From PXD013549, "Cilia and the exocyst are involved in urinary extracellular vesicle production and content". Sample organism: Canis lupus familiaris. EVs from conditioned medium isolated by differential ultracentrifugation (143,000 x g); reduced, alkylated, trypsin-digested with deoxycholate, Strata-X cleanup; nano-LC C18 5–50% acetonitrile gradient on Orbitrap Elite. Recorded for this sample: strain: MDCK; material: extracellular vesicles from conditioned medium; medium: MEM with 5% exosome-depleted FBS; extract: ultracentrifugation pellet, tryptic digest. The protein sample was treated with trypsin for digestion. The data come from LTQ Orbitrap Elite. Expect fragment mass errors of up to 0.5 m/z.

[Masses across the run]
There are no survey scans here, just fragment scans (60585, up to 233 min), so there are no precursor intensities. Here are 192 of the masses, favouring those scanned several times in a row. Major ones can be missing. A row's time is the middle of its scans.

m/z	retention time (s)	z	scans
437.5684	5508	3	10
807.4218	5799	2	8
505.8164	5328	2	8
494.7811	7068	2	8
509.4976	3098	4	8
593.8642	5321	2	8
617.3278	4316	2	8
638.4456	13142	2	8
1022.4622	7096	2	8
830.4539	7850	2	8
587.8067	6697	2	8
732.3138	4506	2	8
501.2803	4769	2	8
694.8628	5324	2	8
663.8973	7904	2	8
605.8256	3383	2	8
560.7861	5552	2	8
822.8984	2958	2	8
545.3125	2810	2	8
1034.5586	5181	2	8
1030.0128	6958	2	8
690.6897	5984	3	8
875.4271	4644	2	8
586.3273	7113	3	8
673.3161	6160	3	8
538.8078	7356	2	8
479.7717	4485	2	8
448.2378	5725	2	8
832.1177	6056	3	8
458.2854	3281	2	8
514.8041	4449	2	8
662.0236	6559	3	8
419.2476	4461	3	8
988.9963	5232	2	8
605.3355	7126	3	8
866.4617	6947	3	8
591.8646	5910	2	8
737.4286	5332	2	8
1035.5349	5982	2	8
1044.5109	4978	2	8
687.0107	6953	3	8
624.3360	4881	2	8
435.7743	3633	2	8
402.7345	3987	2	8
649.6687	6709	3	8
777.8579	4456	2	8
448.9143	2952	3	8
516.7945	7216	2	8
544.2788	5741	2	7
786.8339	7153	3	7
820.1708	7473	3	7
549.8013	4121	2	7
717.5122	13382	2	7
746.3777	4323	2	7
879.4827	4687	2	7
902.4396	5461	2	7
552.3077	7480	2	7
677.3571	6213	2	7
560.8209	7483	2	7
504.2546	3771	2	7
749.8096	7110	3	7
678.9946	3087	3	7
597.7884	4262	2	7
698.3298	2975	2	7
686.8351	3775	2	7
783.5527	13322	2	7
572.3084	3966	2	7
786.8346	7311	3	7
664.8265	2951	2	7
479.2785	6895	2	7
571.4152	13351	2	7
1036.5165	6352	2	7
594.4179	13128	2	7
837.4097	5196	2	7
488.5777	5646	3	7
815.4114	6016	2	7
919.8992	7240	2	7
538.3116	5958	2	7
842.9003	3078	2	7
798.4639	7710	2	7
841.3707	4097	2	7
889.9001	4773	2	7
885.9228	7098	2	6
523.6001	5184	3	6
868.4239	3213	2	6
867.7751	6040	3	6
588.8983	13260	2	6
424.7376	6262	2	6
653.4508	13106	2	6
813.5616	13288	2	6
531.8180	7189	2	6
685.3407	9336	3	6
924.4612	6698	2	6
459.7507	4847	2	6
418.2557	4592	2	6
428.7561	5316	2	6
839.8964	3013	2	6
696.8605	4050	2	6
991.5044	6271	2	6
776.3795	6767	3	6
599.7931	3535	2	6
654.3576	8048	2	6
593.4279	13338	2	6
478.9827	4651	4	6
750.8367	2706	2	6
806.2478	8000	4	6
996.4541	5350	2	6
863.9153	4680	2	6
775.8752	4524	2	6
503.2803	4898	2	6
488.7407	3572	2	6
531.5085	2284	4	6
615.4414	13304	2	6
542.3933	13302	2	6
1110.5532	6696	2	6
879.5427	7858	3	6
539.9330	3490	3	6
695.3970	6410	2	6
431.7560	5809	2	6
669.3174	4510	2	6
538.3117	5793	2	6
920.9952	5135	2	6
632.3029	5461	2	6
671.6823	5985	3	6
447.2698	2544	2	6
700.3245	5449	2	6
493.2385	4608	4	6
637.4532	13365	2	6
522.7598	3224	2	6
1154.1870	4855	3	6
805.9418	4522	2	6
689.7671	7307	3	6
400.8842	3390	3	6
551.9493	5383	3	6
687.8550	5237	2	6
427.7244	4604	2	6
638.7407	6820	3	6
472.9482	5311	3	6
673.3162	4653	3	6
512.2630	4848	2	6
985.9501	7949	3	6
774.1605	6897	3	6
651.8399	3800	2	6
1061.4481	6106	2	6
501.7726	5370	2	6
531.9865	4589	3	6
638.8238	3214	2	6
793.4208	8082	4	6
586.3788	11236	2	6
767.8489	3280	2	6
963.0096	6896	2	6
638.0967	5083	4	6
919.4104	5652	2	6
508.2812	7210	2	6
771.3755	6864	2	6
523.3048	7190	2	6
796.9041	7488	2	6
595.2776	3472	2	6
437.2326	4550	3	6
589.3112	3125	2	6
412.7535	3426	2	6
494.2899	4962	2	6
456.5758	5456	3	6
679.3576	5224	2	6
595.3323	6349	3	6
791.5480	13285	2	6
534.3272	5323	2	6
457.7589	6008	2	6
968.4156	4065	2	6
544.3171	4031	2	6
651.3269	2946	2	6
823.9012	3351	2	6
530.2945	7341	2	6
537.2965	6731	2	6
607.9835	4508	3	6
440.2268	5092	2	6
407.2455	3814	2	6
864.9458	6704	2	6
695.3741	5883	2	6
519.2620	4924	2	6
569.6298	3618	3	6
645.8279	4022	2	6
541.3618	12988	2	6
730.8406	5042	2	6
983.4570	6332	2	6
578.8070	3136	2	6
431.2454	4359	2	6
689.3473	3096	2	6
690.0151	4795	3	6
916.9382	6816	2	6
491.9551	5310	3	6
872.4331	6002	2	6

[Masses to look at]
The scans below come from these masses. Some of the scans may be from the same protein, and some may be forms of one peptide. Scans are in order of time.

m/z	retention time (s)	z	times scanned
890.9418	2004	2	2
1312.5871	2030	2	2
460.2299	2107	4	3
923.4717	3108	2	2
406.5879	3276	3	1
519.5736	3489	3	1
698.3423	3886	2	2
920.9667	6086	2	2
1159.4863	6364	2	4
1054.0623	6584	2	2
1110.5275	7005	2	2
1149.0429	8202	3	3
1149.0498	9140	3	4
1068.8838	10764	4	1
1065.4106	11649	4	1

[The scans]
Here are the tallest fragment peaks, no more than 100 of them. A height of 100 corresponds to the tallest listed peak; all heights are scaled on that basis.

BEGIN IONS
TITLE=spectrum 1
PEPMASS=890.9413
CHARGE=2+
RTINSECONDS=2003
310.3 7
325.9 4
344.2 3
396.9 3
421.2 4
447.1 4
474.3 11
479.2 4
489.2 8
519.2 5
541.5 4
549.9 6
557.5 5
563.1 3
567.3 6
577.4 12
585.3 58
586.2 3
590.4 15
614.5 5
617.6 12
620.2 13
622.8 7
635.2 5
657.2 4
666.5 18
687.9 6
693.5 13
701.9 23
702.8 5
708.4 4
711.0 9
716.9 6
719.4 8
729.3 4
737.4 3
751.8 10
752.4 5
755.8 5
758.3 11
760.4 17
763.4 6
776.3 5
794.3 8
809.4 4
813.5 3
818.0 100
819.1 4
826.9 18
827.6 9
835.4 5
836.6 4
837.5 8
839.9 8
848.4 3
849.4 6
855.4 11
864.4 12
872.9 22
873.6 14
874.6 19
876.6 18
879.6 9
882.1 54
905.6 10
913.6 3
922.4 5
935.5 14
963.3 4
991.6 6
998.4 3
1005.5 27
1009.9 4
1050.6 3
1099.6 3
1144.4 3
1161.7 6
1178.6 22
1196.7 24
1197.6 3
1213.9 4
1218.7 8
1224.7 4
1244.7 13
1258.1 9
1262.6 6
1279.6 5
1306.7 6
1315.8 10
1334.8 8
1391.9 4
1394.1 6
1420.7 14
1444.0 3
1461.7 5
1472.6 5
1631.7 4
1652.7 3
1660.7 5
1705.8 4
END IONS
Sequences that fit:
1. RYHQPGHEGVTSAVDK 99%
Assignments: y3-NH3 at 344.2; y5 at 519.2; a4 at 557.5; b4-H2O at 567.3; b4 at 585.3; b4 iso1 at 586.2; y6 at 620.2; b13++ at 711.0; y7 at 719.4; y8-H2O at 758.3; b14++ at 760.4; y8 at 776.3; b15++ at 818.0; a7 at 848.4; b7 at 876.6; p-H2O++ at 882.1; y9 at 905.6; b8 at 1005.5; y11 at 1099.6; b10 at 1161.7; y12-H2O at 1178.6; y12 at 1196.7; y12 iso1 at 1197.6; b11-H2O at 1244.7; b11 at 1262.6; y13-H2O at 1306.7; b13 at 1420.7; y14 at 1461.7

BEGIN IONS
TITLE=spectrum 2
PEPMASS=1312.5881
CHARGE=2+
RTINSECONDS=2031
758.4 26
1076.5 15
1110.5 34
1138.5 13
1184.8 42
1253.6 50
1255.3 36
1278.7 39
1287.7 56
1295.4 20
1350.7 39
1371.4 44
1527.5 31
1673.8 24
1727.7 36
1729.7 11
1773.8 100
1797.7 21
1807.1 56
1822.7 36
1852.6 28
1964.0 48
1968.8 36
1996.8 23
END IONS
Sequences that fit: not identified

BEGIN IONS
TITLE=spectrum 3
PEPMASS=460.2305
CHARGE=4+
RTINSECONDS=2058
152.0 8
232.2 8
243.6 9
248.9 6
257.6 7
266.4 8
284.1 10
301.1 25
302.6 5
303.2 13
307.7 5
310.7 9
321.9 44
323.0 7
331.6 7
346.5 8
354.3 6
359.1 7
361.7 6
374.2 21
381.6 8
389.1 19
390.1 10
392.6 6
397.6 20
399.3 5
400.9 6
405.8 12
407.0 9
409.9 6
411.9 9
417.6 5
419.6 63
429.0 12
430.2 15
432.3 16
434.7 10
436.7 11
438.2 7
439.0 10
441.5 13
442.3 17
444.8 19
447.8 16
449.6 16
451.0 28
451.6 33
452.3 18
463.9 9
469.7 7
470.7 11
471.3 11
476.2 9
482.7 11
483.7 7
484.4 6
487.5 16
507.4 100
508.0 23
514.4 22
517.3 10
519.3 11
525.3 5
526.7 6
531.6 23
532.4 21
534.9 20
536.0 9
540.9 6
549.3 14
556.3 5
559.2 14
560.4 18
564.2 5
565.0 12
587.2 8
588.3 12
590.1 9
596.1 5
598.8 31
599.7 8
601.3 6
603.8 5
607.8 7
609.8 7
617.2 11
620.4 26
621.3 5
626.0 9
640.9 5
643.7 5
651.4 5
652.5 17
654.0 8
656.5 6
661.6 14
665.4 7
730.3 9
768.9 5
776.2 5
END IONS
Sequences that fit:
1. (cam)-RYHQPGHEGVTSAVDK 40%
2. RYH(cam)QPGHEGVTSAVDK 35%
The site of the modification is ambiguous.
Assignments (top candidate): b4++ at 321.9; y8++ at 389.1; y4 at 432.3; b3 at 514.4; y5 at 519.3; b9++ at 560.4; y12++ at 598.8; b10++ at 609.8; y6 at 620.4; y6 iso1 at 621.3

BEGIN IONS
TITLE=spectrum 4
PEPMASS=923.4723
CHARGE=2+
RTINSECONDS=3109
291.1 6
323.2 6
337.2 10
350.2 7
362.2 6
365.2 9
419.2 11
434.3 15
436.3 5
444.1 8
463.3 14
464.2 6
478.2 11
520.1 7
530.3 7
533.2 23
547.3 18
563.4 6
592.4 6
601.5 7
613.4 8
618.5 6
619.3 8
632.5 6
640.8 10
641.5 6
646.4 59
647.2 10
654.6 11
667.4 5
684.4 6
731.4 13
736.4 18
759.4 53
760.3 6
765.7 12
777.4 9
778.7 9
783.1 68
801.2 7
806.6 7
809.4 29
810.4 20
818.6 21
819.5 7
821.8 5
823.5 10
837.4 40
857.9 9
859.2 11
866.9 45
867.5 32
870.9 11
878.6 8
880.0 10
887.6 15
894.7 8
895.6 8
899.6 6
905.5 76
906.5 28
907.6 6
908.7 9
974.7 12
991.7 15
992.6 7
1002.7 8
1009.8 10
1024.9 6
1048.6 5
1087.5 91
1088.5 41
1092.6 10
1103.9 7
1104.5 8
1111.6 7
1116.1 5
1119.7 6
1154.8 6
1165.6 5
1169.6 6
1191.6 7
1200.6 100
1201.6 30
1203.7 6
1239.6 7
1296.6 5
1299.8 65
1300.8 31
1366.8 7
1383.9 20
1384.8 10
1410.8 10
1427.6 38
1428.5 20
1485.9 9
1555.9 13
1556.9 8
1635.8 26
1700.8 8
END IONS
Sequences that fit:
1. IPAHQVLYSTSGETASGK 99%
Assignments: y3 at 291.1; y4 at 362.2; b4 at 419.2; y5 at 463.3; b5-NH3 at 530.3; b5 at 547.3; y6 at 592.4; a6 at 618.5; b6 at 646.4; b6 iso1 at 647.2; a7 at 731.4; y8 at 736.4; b7 at 759.4; b7 iso1 at 760.3; y15++ at 783.1; y16-H2O++ at 809.4; y16++ at 818.6; y9 at 837.4; y17++ at 866.9; b8-NH3 at 905.5; y11 at 1087.5; y11 iso1 at 1088.5; b10-H2O at 1092.6; a11 at 1169.6; y12 at 1200.6; y12 iso1 at 1201.6; y13 at 1299.8; y13 iso1 at 1300.8; b13-NH3 at 1366.8; y14 at 1427.6; y14 iso1 at 1428.5; y16 at 1635.8

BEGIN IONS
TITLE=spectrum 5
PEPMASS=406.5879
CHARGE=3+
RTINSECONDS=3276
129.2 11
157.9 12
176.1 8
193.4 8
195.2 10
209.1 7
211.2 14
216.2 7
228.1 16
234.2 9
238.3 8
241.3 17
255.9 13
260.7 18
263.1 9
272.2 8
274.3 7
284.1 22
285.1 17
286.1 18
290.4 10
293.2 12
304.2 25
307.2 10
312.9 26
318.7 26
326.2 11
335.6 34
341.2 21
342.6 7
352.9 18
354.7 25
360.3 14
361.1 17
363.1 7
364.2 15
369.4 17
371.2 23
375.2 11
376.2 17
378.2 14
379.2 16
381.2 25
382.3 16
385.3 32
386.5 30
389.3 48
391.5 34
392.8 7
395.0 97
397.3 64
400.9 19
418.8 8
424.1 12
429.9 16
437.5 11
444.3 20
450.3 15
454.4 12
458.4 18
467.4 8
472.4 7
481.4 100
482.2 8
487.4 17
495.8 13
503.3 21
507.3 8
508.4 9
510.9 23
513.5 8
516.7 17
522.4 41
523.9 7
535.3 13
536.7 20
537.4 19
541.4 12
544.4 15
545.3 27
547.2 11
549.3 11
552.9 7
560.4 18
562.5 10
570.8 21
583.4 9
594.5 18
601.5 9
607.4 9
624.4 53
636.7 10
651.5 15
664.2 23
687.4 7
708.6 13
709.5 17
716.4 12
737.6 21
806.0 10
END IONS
Sequences that fit:
1. (cam)-ARPVINILHK 60%
Assignments: b1 or y1-H2O at 129.2; y5+++ at 209.1; y2 at 284.1; y5++ at 312.9; b6++ at 354.7; y6++ at 369.4; y3 at 397.3; y7++ at 418.8; y8++ at 467.4; b4 at 481.4; b4 iso1 at 482.2; b5 at 594.5; y5 at 624.4; y6 at 737.6

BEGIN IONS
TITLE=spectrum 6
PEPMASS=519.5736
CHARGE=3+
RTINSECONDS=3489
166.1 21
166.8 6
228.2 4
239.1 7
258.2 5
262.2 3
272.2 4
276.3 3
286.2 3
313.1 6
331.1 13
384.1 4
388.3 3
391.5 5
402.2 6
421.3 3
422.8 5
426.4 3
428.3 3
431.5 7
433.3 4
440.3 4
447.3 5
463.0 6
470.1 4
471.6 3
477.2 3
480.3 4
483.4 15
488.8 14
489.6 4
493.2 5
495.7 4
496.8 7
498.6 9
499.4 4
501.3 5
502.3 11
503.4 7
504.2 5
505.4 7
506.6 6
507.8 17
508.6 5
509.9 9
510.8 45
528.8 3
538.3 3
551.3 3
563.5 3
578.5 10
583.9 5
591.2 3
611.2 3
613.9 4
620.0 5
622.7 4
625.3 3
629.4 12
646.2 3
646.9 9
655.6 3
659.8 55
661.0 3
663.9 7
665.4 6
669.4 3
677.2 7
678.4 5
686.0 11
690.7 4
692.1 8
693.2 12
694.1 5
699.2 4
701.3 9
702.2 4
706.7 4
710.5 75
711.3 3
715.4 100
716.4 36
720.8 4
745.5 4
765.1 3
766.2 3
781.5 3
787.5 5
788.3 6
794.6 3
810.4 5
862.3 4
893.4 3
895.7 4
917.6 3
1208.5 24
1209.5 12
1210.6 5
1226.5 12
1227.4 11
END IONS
Sequences that fit:
1. HTYYVC(cam)TWDRR 99%
Assignments: y2++ at 166.1; b2 at 239.1; y2 at 331.1; b3 at 402.2; y3-H2O at 428.3; y6++ at 447.3; y7++ at 496.8; y8++ at 578.5; y9++ at 659.8; b10++ at 692.1; y10-H2O++ at 701.3; y10++ at 710.5; y6 at 893.4; b9-H2O at 1208.5; b9-H2O iso1 at 1209.5; b9 at 1226.5; b9 iso1 at 1227.4

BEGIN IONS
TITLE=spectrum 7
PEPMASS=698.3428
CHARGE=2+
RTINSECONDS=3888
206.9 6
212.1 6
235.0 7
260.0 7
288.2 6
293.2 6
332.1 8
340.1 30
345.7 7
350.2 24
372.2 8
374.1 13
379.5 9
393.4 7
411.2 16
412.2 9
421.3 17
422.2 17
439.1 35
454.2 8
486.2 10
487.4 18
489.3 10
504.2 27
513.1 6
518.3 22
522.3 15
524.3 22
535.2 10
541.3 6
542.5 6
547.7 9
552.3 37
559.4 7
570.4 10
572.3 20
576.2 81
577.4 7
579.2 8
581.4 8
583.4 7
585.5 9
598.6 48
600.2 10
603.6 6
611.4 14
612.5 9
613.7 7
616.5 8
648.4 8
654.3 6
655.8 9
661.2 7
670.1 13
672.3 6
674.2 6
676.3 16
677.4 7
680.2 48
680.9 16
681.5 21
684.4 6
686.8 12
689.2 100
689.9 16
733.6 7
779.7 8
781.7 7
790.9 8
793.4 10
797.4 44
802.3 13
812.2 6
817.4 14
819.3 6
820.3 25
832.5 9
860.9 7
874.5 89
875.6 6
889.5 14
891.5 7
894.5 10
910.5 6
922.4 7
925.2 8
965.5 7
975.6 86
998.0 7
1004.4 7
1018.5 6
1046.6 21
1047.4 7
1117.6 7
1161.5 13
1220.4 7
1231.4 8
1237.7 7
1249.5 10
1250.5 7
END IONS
Sequences that fit:
1. FSDATGQISDLNK 99%
Assignments: b2 at 235.0; b3-H2O at 332.1; b3 at 350.2; y3 at 374.1; b4 at 421.3; y4 at 489.3; b5-H2O at 504.2; b5 at 522.3; y5-NH3 at 559.4; y5 at 576.2; y5 iso1 at 577.4; b6 at 579.2; y11++ at 581.4; y6-NH3 at 672.3; b8-H2O at 802.3; y7 at 817.4; b8 at 820.3; y8 at 874.5; y8 iso1 at 875.6; b9-H2O at 889.5; y9 at 975.6; b10-H2O at 1004.4; y10 at 1046.6; y10 iso1 at 1047.4; b11-H2O at 1117.6; y11 at 1161.5; b12-H2O or y12-NH3 at 1231.4; b12 at 1249.5; b12 iso1 at 1250.5

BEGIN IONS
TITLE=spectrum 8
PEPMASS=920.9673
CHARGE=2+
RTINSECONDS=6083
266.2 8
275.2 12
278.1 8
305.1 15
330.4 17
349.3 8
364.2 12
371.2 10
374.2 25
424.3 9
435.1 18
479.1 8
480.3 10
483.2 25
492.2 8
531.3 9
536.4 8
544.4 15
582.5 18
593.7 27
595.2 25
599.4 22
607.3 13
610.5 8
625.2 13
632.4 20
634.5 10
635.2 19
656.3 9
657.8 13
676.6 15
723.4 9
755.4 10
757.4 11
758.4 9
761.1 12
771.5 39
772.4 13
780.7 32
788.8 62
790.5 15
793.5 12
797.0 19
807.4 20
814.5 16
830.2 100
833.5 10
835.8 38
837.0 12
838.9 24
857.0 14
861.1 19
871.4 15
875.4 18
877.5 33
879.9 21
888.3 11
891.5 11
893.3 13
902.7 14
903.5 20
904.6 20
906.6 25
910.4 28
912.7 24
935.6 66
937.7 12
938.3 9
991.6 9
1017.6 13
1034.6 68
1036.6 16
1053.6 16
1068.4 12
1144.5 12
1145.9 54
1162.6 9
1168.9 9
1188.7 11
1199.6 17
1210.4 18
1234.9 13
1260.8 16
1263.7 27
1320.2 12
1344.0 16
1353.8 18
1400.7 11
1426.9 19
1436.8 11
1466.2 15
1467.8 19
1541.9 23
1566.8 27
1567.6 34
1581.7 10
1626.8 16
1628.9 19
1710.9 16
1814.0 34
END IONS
Sequences that fit:
1. VLSDYTQVFYNHVQK 99%
Assignments: y2 at 275.2; y3 at 374.2; y5-H2O at 607.3; y12++ or y6-NH3 at 771.5; b7-NH3 at 790.5; b7 at 807.4; b8 at 906.6; y7 at 935.6; y8-NH3 at 1017.6; y8 at 1034.6; b9-NH3 at 1036.6; b9 at 1053.6; y9 at 1162.6; a10 at 1188.7; b10-NH3 at 1199.6; y10 at 1263.7; y11 at 1426.9; b12 at 1467.8; y12 at 1541.9; b13 at 1566.8; y13 at 1628.9

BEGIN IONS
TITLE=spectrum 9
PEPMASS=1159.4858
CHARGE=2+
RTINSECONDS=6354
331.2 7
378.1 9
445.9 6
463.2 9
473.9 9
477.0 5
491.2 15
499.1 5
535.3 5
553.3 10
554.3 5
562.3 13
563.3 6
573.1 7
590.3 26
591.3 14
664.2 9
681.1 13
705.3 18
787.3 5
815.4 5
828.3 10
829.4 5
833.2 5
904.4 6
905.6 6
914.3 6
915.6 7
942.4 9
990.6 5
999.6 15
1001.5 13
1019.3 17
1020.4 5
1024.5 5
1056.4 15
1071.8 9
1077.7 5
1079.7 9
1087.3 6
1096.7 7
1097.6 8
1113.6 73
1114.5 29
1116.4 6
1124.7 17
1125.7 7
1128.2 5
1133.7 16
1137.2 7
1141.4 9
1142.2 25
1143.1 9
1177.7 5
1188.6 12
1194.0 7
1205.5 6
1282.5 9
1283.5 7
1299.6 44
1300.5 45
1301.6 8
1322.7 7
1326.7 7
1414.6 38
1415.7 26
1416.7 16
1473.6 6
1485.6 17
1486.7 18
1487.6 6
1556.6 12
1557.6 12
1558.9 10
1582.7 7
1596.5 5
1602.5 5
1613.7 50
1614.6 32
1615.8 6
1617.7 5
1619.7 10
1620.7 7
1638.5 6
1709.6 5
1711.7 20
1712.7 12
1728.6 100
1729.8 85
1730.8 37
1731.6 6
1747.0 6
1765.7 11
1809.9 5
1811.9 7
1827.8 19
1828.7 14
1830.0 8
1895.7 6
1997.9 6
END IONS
Sequences that fit:
1. C(cam)C(cam)GLVN(deam)GAADWGNNFQENYK 99%
Assignments: b3 at 378.1; a4 at 463.2; b4 at 491.2; y4-H2O at 535.3; y4 at 553.3; a5 at 562.3; b5 at 590.3; y5-NH3 at 664.2; y5 at 681.1; b6 at 705.3; b8-H2O at 815.4; y6 at 828.3; y6 iso1 at 829.4; b8 at 833.2; b9 at 904.4; y16++ at 914.3; y7 at 942.4; y18++ at 999.6; b10-H2O at 1001.5; b10 at 1019.3; b10 iso1 at 1020.4; y8 at 1056.4; y19++ at 1079.7; y9 at 1113.6; y9 iso1 at 1114.5; b11-NH3 at 1188.6; b11 at 1205.5; y10-NH3 at 1282.5; y10-NH3 iso1 at 1283.5; y10 at 1299.6; y11 at 1414.6; y11 iso1 at 1415.7; b14-NH3 at 1473.6; y12 at 1485.6; y12 iso1 at 1486.7; y13 at 1556.6; y13 iso1 at 1557.6; y14-NH3 at 1596.5; y14 at 1613.7; y14 iso1 at 1614.6; b15-H2O at 1619.7; y15-NH3 at 1711.7; y15-NH3 iso1 at 1712.7; y15 at 1728.6; y15 iso1 at 1729.8; b16 at 1765.7; y16-H2O at 1809.9; y16 at 1827.8; y16 iso1 at 1828.7; y18 at 1997.9

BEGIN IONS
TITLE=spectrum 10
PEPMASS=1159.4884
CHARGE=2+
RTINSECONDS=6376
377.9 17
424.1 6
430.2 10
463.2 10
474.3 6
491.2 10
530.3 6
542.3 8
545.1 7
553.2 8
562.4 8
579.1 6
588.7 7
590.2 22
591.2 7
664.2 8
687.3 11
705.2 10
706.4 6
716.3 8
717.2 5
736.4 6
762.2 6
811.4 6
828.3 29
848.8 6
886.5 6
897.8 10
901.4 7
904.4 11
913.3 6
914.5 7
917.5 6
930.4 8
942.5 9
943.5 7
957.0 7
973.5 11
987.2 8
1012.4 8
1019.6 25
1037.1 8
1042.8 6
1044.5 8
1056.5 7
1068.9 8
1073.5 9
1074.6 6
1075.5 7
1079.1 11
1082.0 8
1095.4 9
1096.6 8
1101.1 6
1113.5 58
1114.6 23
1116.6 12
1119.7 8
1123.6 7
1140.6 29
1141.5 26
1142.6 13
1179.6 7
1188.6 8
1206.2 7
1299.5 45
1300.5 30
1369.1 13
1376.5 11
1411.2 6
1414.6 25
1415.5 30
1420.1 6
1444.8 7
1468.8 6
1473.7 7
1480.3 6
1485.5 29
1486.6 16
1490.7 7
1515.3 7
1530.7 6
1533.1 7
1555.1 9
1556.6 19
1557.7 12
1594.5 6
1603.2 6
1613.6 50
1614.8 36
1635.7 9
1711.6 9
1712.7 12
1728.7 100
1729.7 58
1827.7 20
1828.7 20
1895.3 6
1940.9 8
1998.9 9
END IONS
The same precursor as scan 9 and at about the same time. Recurring here: scan 9's y10, y11, y12, y13, y14, y15, y16 and y16++.
Sequences that fit:
1. C(cam)C(cam)GLVN(deam)GAADWGNNFQENYK 98%
Assignments: b3 at 377.9; y3 at 424.1; a4 at 463.2; b4 at 491.2; y4 at 553.2; b5 at 590.2; b5 iso1 at 591.2; y5-NH3 at 664.2; b6-H2O at 687.3; b6 at 705.2; b7 at 762.2; y6-NH3 at 811.4; y6 at 828.3; b9 at 904.4; y16++ at 914.5; y7 at 942.5; y7 iso1 at 943.5; y8 at 1056.5; y9-H2O at 1095.4; y9 at 1113.5; y9 iso1 at 1114.6; y10 at 1299.5; y10 iso1 at 1300.5; b13 at 1376.5; y11 at 1414.6; y12 at 1485.5; y12 iso1 at 1486.6; y13 at 1556.6; y13 iso1 at 1557.7; y14 at 1613.6; y14 iso1 at 1614.8; y15-NH3 at 1711.6; y15-NH3 iso1 at 1712.7; y15 at 1728.7; y15 iso1 at 1729.7; y16 at 1827.7; y16 iso1 at 1828.7; y17 at 1940.9

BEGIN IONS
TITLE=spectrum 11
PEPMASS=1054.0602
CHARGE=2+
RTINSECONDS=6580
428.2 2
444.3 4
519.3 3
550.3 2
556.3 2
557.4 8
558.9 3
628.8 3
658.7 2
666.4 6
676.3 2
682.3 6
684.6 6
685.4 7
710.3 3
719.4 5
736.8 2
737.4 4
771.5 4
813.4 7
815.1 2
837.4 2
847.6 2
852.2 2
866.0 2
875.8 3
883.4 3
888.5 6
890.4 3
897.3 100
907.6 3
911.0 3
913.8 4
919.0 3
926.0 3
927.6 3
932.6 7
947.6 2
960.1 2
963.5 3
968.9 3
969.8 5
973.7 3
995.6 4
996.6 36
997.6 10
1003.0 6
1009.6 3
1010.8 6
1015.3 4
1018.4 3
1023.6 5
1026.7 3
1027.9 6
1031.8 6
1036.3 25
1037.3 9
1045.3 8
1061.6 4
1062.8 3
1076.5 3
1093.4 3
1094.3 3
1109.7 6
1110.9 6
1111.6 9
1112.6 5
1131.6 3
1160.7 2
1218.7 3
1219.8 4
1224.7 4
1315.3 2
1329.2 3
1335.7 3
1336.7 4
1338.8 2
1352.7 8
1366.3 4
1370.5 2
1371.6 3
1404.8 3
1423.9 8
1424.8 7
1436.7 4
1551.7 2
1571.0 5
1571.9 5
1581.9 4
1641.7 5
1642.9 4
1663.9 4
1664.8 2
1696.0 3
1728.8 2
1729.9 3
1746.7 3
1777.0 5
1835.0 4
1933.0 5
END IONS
Sequences that fit:
1. DGAAPN(deam)GSAQQLPQTIIIGVR 70%
Assignments: y4 at 444.3; a7 at 556.3; y5 at 557.4; y7 at 771.5; y17++ at 897.3; y18++ at 932.6; y9 at 996.6; y9 iso1 at 997.6; p-H2O++ at 1045.3; b12-H2O at 1093.4; y10 at 1109.7; b12 at 1111.6; b12 iso1 at 1112.6; y11-H2O at 1219.8; b14 at 1336.7; b17 at 1663.9; b17 iso1 at 1664.8; y16 at 1696.0; b18 at 1777.0; b20 at 1933.0

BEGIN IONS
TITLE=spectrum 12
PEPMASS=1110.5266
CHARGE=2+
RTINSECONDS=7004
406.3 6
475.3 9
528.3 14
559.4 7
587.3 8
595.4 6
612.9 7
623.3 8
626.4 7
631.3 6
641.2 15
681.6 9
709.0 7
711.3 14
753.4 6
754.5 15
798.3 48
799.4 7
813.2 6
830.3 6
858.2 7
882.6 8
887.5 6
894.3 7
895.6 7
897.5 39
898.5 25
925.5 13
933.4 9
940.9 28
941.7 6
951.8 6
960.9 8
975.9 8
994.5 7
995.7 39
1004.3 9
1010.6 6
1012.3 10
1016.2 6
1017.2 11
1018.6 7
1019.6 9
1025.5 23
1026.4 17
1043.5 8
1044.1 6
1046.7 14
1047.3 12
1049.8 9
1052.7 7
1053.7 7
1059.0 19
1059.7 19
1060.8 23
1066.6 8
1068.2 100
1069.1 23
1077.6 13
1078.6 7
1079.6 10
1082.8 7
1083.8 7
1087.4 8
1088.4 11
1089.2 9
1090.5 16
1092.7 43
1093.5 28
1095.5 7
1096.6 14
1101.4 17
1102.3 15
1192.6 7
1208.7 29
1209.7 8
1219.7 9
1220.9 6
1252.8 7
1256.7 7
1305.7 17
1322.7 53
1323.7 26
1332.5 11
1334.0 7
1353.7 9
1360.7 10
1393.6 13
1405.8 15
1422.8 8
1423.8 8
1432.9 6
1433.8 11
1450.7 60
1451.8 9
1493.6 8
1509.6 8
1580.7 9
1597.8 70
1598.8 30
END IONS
Sequences that fit:
1. YSATTVFGANTPIVSC(cam)NFDR 90%
Assignments: a6 at 595.4; b6 at 623.3; y5 at 711.3; b7-NH3 at 753.4; y6 at 798.3; y7 at 897.5; b9 at 898.5; b10-H2O at 994.5; y8 at 1010.6; y9-NH3 at 1090.5; b11-H2O at 1095.5; b11-NH3 at 1096.6; b12-H2O at 1192.6; y10 at 1208.7; y10 iso1 at 1209.7; b13-H2O or y11-NH3 at 1305.7; y11 at 1322.7; y12 at 1393.6; b14-NH3 at 1405.8; b14 at 1422.8; b14 iso1 at 1423.8; y13 at 1450.7; y13 iso1 at 1451.8; y14-NH3 at 1580.7; y14 at 1597.8; y14 iso1 at 1598.8

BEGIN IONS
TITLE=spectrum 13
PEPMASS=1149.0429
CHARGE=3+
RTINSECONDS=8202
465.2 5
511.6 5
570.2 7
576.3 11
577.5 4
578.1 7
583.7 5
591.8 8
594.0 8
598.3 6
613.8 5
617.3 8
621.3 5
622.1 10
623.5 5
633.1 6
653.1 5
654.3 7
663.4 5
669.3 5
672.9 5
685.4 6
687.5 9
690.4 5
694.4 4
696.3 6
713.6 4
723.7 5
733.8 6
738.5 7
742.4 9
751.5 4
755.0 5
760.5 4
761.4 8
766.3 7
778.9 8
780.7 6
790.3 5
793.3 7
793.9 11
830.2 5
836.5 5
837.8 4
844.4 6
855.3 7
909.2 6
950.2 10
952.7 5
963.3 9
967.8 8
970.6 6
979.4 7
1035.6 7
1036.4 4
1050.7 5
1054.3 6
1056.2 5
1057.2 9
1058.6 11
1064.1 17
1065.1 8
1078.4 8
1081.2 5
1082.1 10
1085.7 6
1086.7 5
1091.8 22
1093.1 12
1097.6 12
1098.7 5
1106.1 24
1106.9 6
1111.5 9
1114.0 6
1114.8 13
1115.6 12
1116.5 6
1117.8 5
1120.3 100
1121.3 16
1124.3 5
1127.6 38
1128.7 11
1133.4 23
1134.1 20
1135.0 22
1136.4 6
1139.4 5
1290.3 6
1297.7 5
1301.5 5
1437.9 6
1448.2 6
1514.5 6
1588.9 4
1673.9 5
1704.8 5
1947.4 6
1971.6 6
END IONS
Sequences that fit:
1. WVIIGLLILLILLLFVAVLLYSLPNYLSMK via the M+1 peak 30%
2. WVIIGLLILLILLLFVAVLLYSLPN(deam)YLSMK 10%
Deamidation and a 13C precursor both add about 1 Da.
Assignments (top candidate): b17++ at 952.7; b19++ at 1058.6; b10 at 1135.0

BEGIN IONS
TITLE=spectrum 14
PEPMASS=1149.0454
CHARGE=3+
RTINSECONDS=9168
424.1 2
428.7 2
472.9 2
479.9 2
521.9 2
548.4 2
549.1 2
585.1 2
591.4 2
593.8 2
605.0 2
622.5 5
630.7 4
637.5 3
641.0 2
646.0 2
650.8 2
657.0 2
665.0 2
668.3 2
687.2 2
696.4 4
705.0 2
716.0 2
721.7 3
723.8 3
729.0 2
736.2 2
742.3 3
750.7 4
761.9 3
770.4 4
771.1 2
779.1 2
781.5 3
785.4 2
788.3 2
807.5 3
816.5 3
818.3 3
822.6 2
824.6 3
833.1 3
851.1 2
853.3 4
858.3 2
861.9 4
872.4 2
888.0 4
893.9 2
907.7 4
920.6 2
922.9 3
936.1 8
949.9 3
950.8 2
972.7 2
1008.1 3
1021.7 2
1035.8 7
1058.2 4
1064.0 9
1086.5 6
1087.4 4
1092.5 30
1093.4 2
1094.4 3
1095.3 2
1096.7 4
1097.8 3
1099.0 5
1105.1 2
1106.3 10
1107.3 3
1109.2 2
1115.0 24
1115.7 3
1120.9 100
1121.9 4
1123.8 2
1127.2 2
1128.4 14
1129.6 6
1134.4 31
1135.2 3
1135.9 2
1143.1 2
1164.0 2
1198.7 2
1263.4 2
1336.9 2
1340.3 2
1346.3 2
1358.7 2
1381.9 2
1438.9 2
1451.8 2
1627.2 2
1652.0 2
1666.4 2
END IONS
Sequences that fit: none found

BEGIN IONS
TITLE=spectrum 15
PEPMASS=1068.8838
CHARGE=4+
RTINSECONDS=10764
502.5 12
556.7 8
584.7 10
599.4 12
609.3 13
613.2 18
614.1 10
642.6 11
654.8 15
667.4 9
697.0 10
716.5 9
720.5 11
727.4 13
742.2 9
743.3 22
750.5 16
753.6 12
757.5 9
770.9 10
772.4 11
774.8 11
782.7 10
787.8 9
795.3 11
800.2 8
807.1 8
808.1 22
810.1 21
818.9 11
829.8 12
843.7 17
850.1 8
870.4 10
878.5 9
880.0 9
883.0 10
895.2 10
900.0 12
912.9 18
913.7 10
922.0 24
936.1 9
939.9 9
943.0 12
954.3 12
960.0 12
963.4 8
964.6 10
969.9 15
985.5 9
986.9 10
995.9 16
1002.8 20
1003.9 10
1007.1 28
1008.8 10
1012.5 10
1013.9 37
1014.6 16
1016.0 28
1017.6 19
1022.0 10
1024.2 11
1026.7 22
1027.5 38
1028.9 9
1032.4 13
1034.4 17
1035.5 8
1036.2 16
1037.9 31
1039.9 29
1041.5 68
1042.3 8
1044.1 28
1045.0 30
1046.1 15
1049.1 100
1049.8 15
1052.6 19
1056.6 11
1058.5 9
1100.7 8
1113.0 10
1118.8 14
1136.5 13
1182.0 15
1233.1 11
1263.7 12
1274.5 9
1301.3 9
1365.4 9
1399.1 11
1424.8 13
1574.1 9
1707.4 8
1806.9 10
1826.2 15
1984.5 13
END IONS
Sequences that fit: no reliable match

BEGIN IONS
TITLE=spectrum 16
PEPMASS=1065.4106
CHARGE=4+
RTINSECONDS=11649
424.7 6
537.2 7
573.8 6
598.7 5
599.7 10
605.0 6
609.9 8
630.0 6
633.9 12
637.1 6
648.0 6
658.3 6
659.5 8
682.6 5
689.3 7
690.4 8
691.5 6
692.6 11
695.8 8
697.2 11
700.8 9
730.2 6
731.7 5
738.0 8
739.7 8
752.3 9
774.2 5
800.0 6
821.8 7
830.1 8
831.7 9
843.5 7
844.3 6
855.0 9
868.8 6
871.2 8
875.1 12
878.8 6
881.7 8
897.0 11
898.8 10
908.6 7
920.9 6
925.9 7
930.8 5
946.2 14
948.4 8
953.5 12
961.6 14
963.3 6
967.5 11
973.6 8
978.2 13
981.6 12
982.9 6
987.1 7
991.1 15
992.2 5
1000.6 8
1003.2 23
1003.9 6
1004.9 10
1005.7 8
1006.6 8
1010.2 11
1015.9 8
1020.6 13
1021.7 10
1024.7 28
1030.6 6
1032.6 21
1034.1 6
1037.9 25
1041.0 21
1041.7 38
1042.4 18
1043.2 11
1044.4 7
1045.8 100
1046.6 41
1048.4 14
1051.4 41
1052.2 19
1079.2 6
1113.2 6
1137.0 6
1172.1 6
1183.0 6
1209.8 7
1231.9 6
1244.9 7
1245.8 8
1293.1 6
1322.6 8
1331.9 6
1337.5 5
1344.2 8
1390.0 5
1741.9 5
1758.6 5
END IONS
Sequences that fit: no reliable match

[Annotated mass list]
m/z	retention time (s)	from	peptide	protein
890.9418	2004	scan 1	RYHQPGHEGVTSAVDK	Tetraspanin (A0A8C0RS02)
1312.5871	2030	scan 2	unlabelled	-
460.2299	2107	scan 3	(cam)-RYHQPGHEGVTSAVDK (only a guess)	Tetraspanin (A0A8C0RS02), if the peptide is right
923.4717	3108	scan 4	IPAHQVLYSTSGETASGK	MYOF
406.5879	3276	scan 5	(cam)-ARPVINILHK (uncertain)	ITGA3, if the peptide is right
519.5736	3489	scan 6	HTYYVC(cam)TWDRR	MYADM
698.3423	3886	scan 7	FSDATGQISDLNK	PI4KA
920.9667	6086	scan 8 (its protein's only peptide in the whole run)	VLSDYTQVFYNHVQK	HS3ST1 (rests on one peptide)
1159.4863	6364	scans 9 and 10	C(cam)C(cam)GLVN(deam)GAADWGNNFQENYK	TSPAN8
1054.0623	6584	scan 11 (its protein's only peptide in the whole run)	DGAAPN(deam)GSAQQLPQTIIIGVR (uncertain)	HS3ST1, if the peptide is right (rests on one peptide)
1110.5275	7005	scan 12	YSATTVFGANTPIVSC(cam)NFDR	MYOF
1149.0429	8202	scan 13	WVIIGLLILLILLLFVAVLLYSLPNYLSMK via the M+1 peak (only a guess)	MYOF, if the peptide is right
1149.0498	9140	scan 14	unlabelled	-
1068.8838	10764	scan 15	unlabelled	-
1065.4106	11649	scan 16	unlabelled	-

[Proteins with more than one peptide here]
- Scans 4 and 12: 2 peptides of Myoferlin (MYOF, A0A8C0N0J5). These scans cover residues 778-795 and 1103-1122 of its 2067 residues. Scan 13 may belong here too.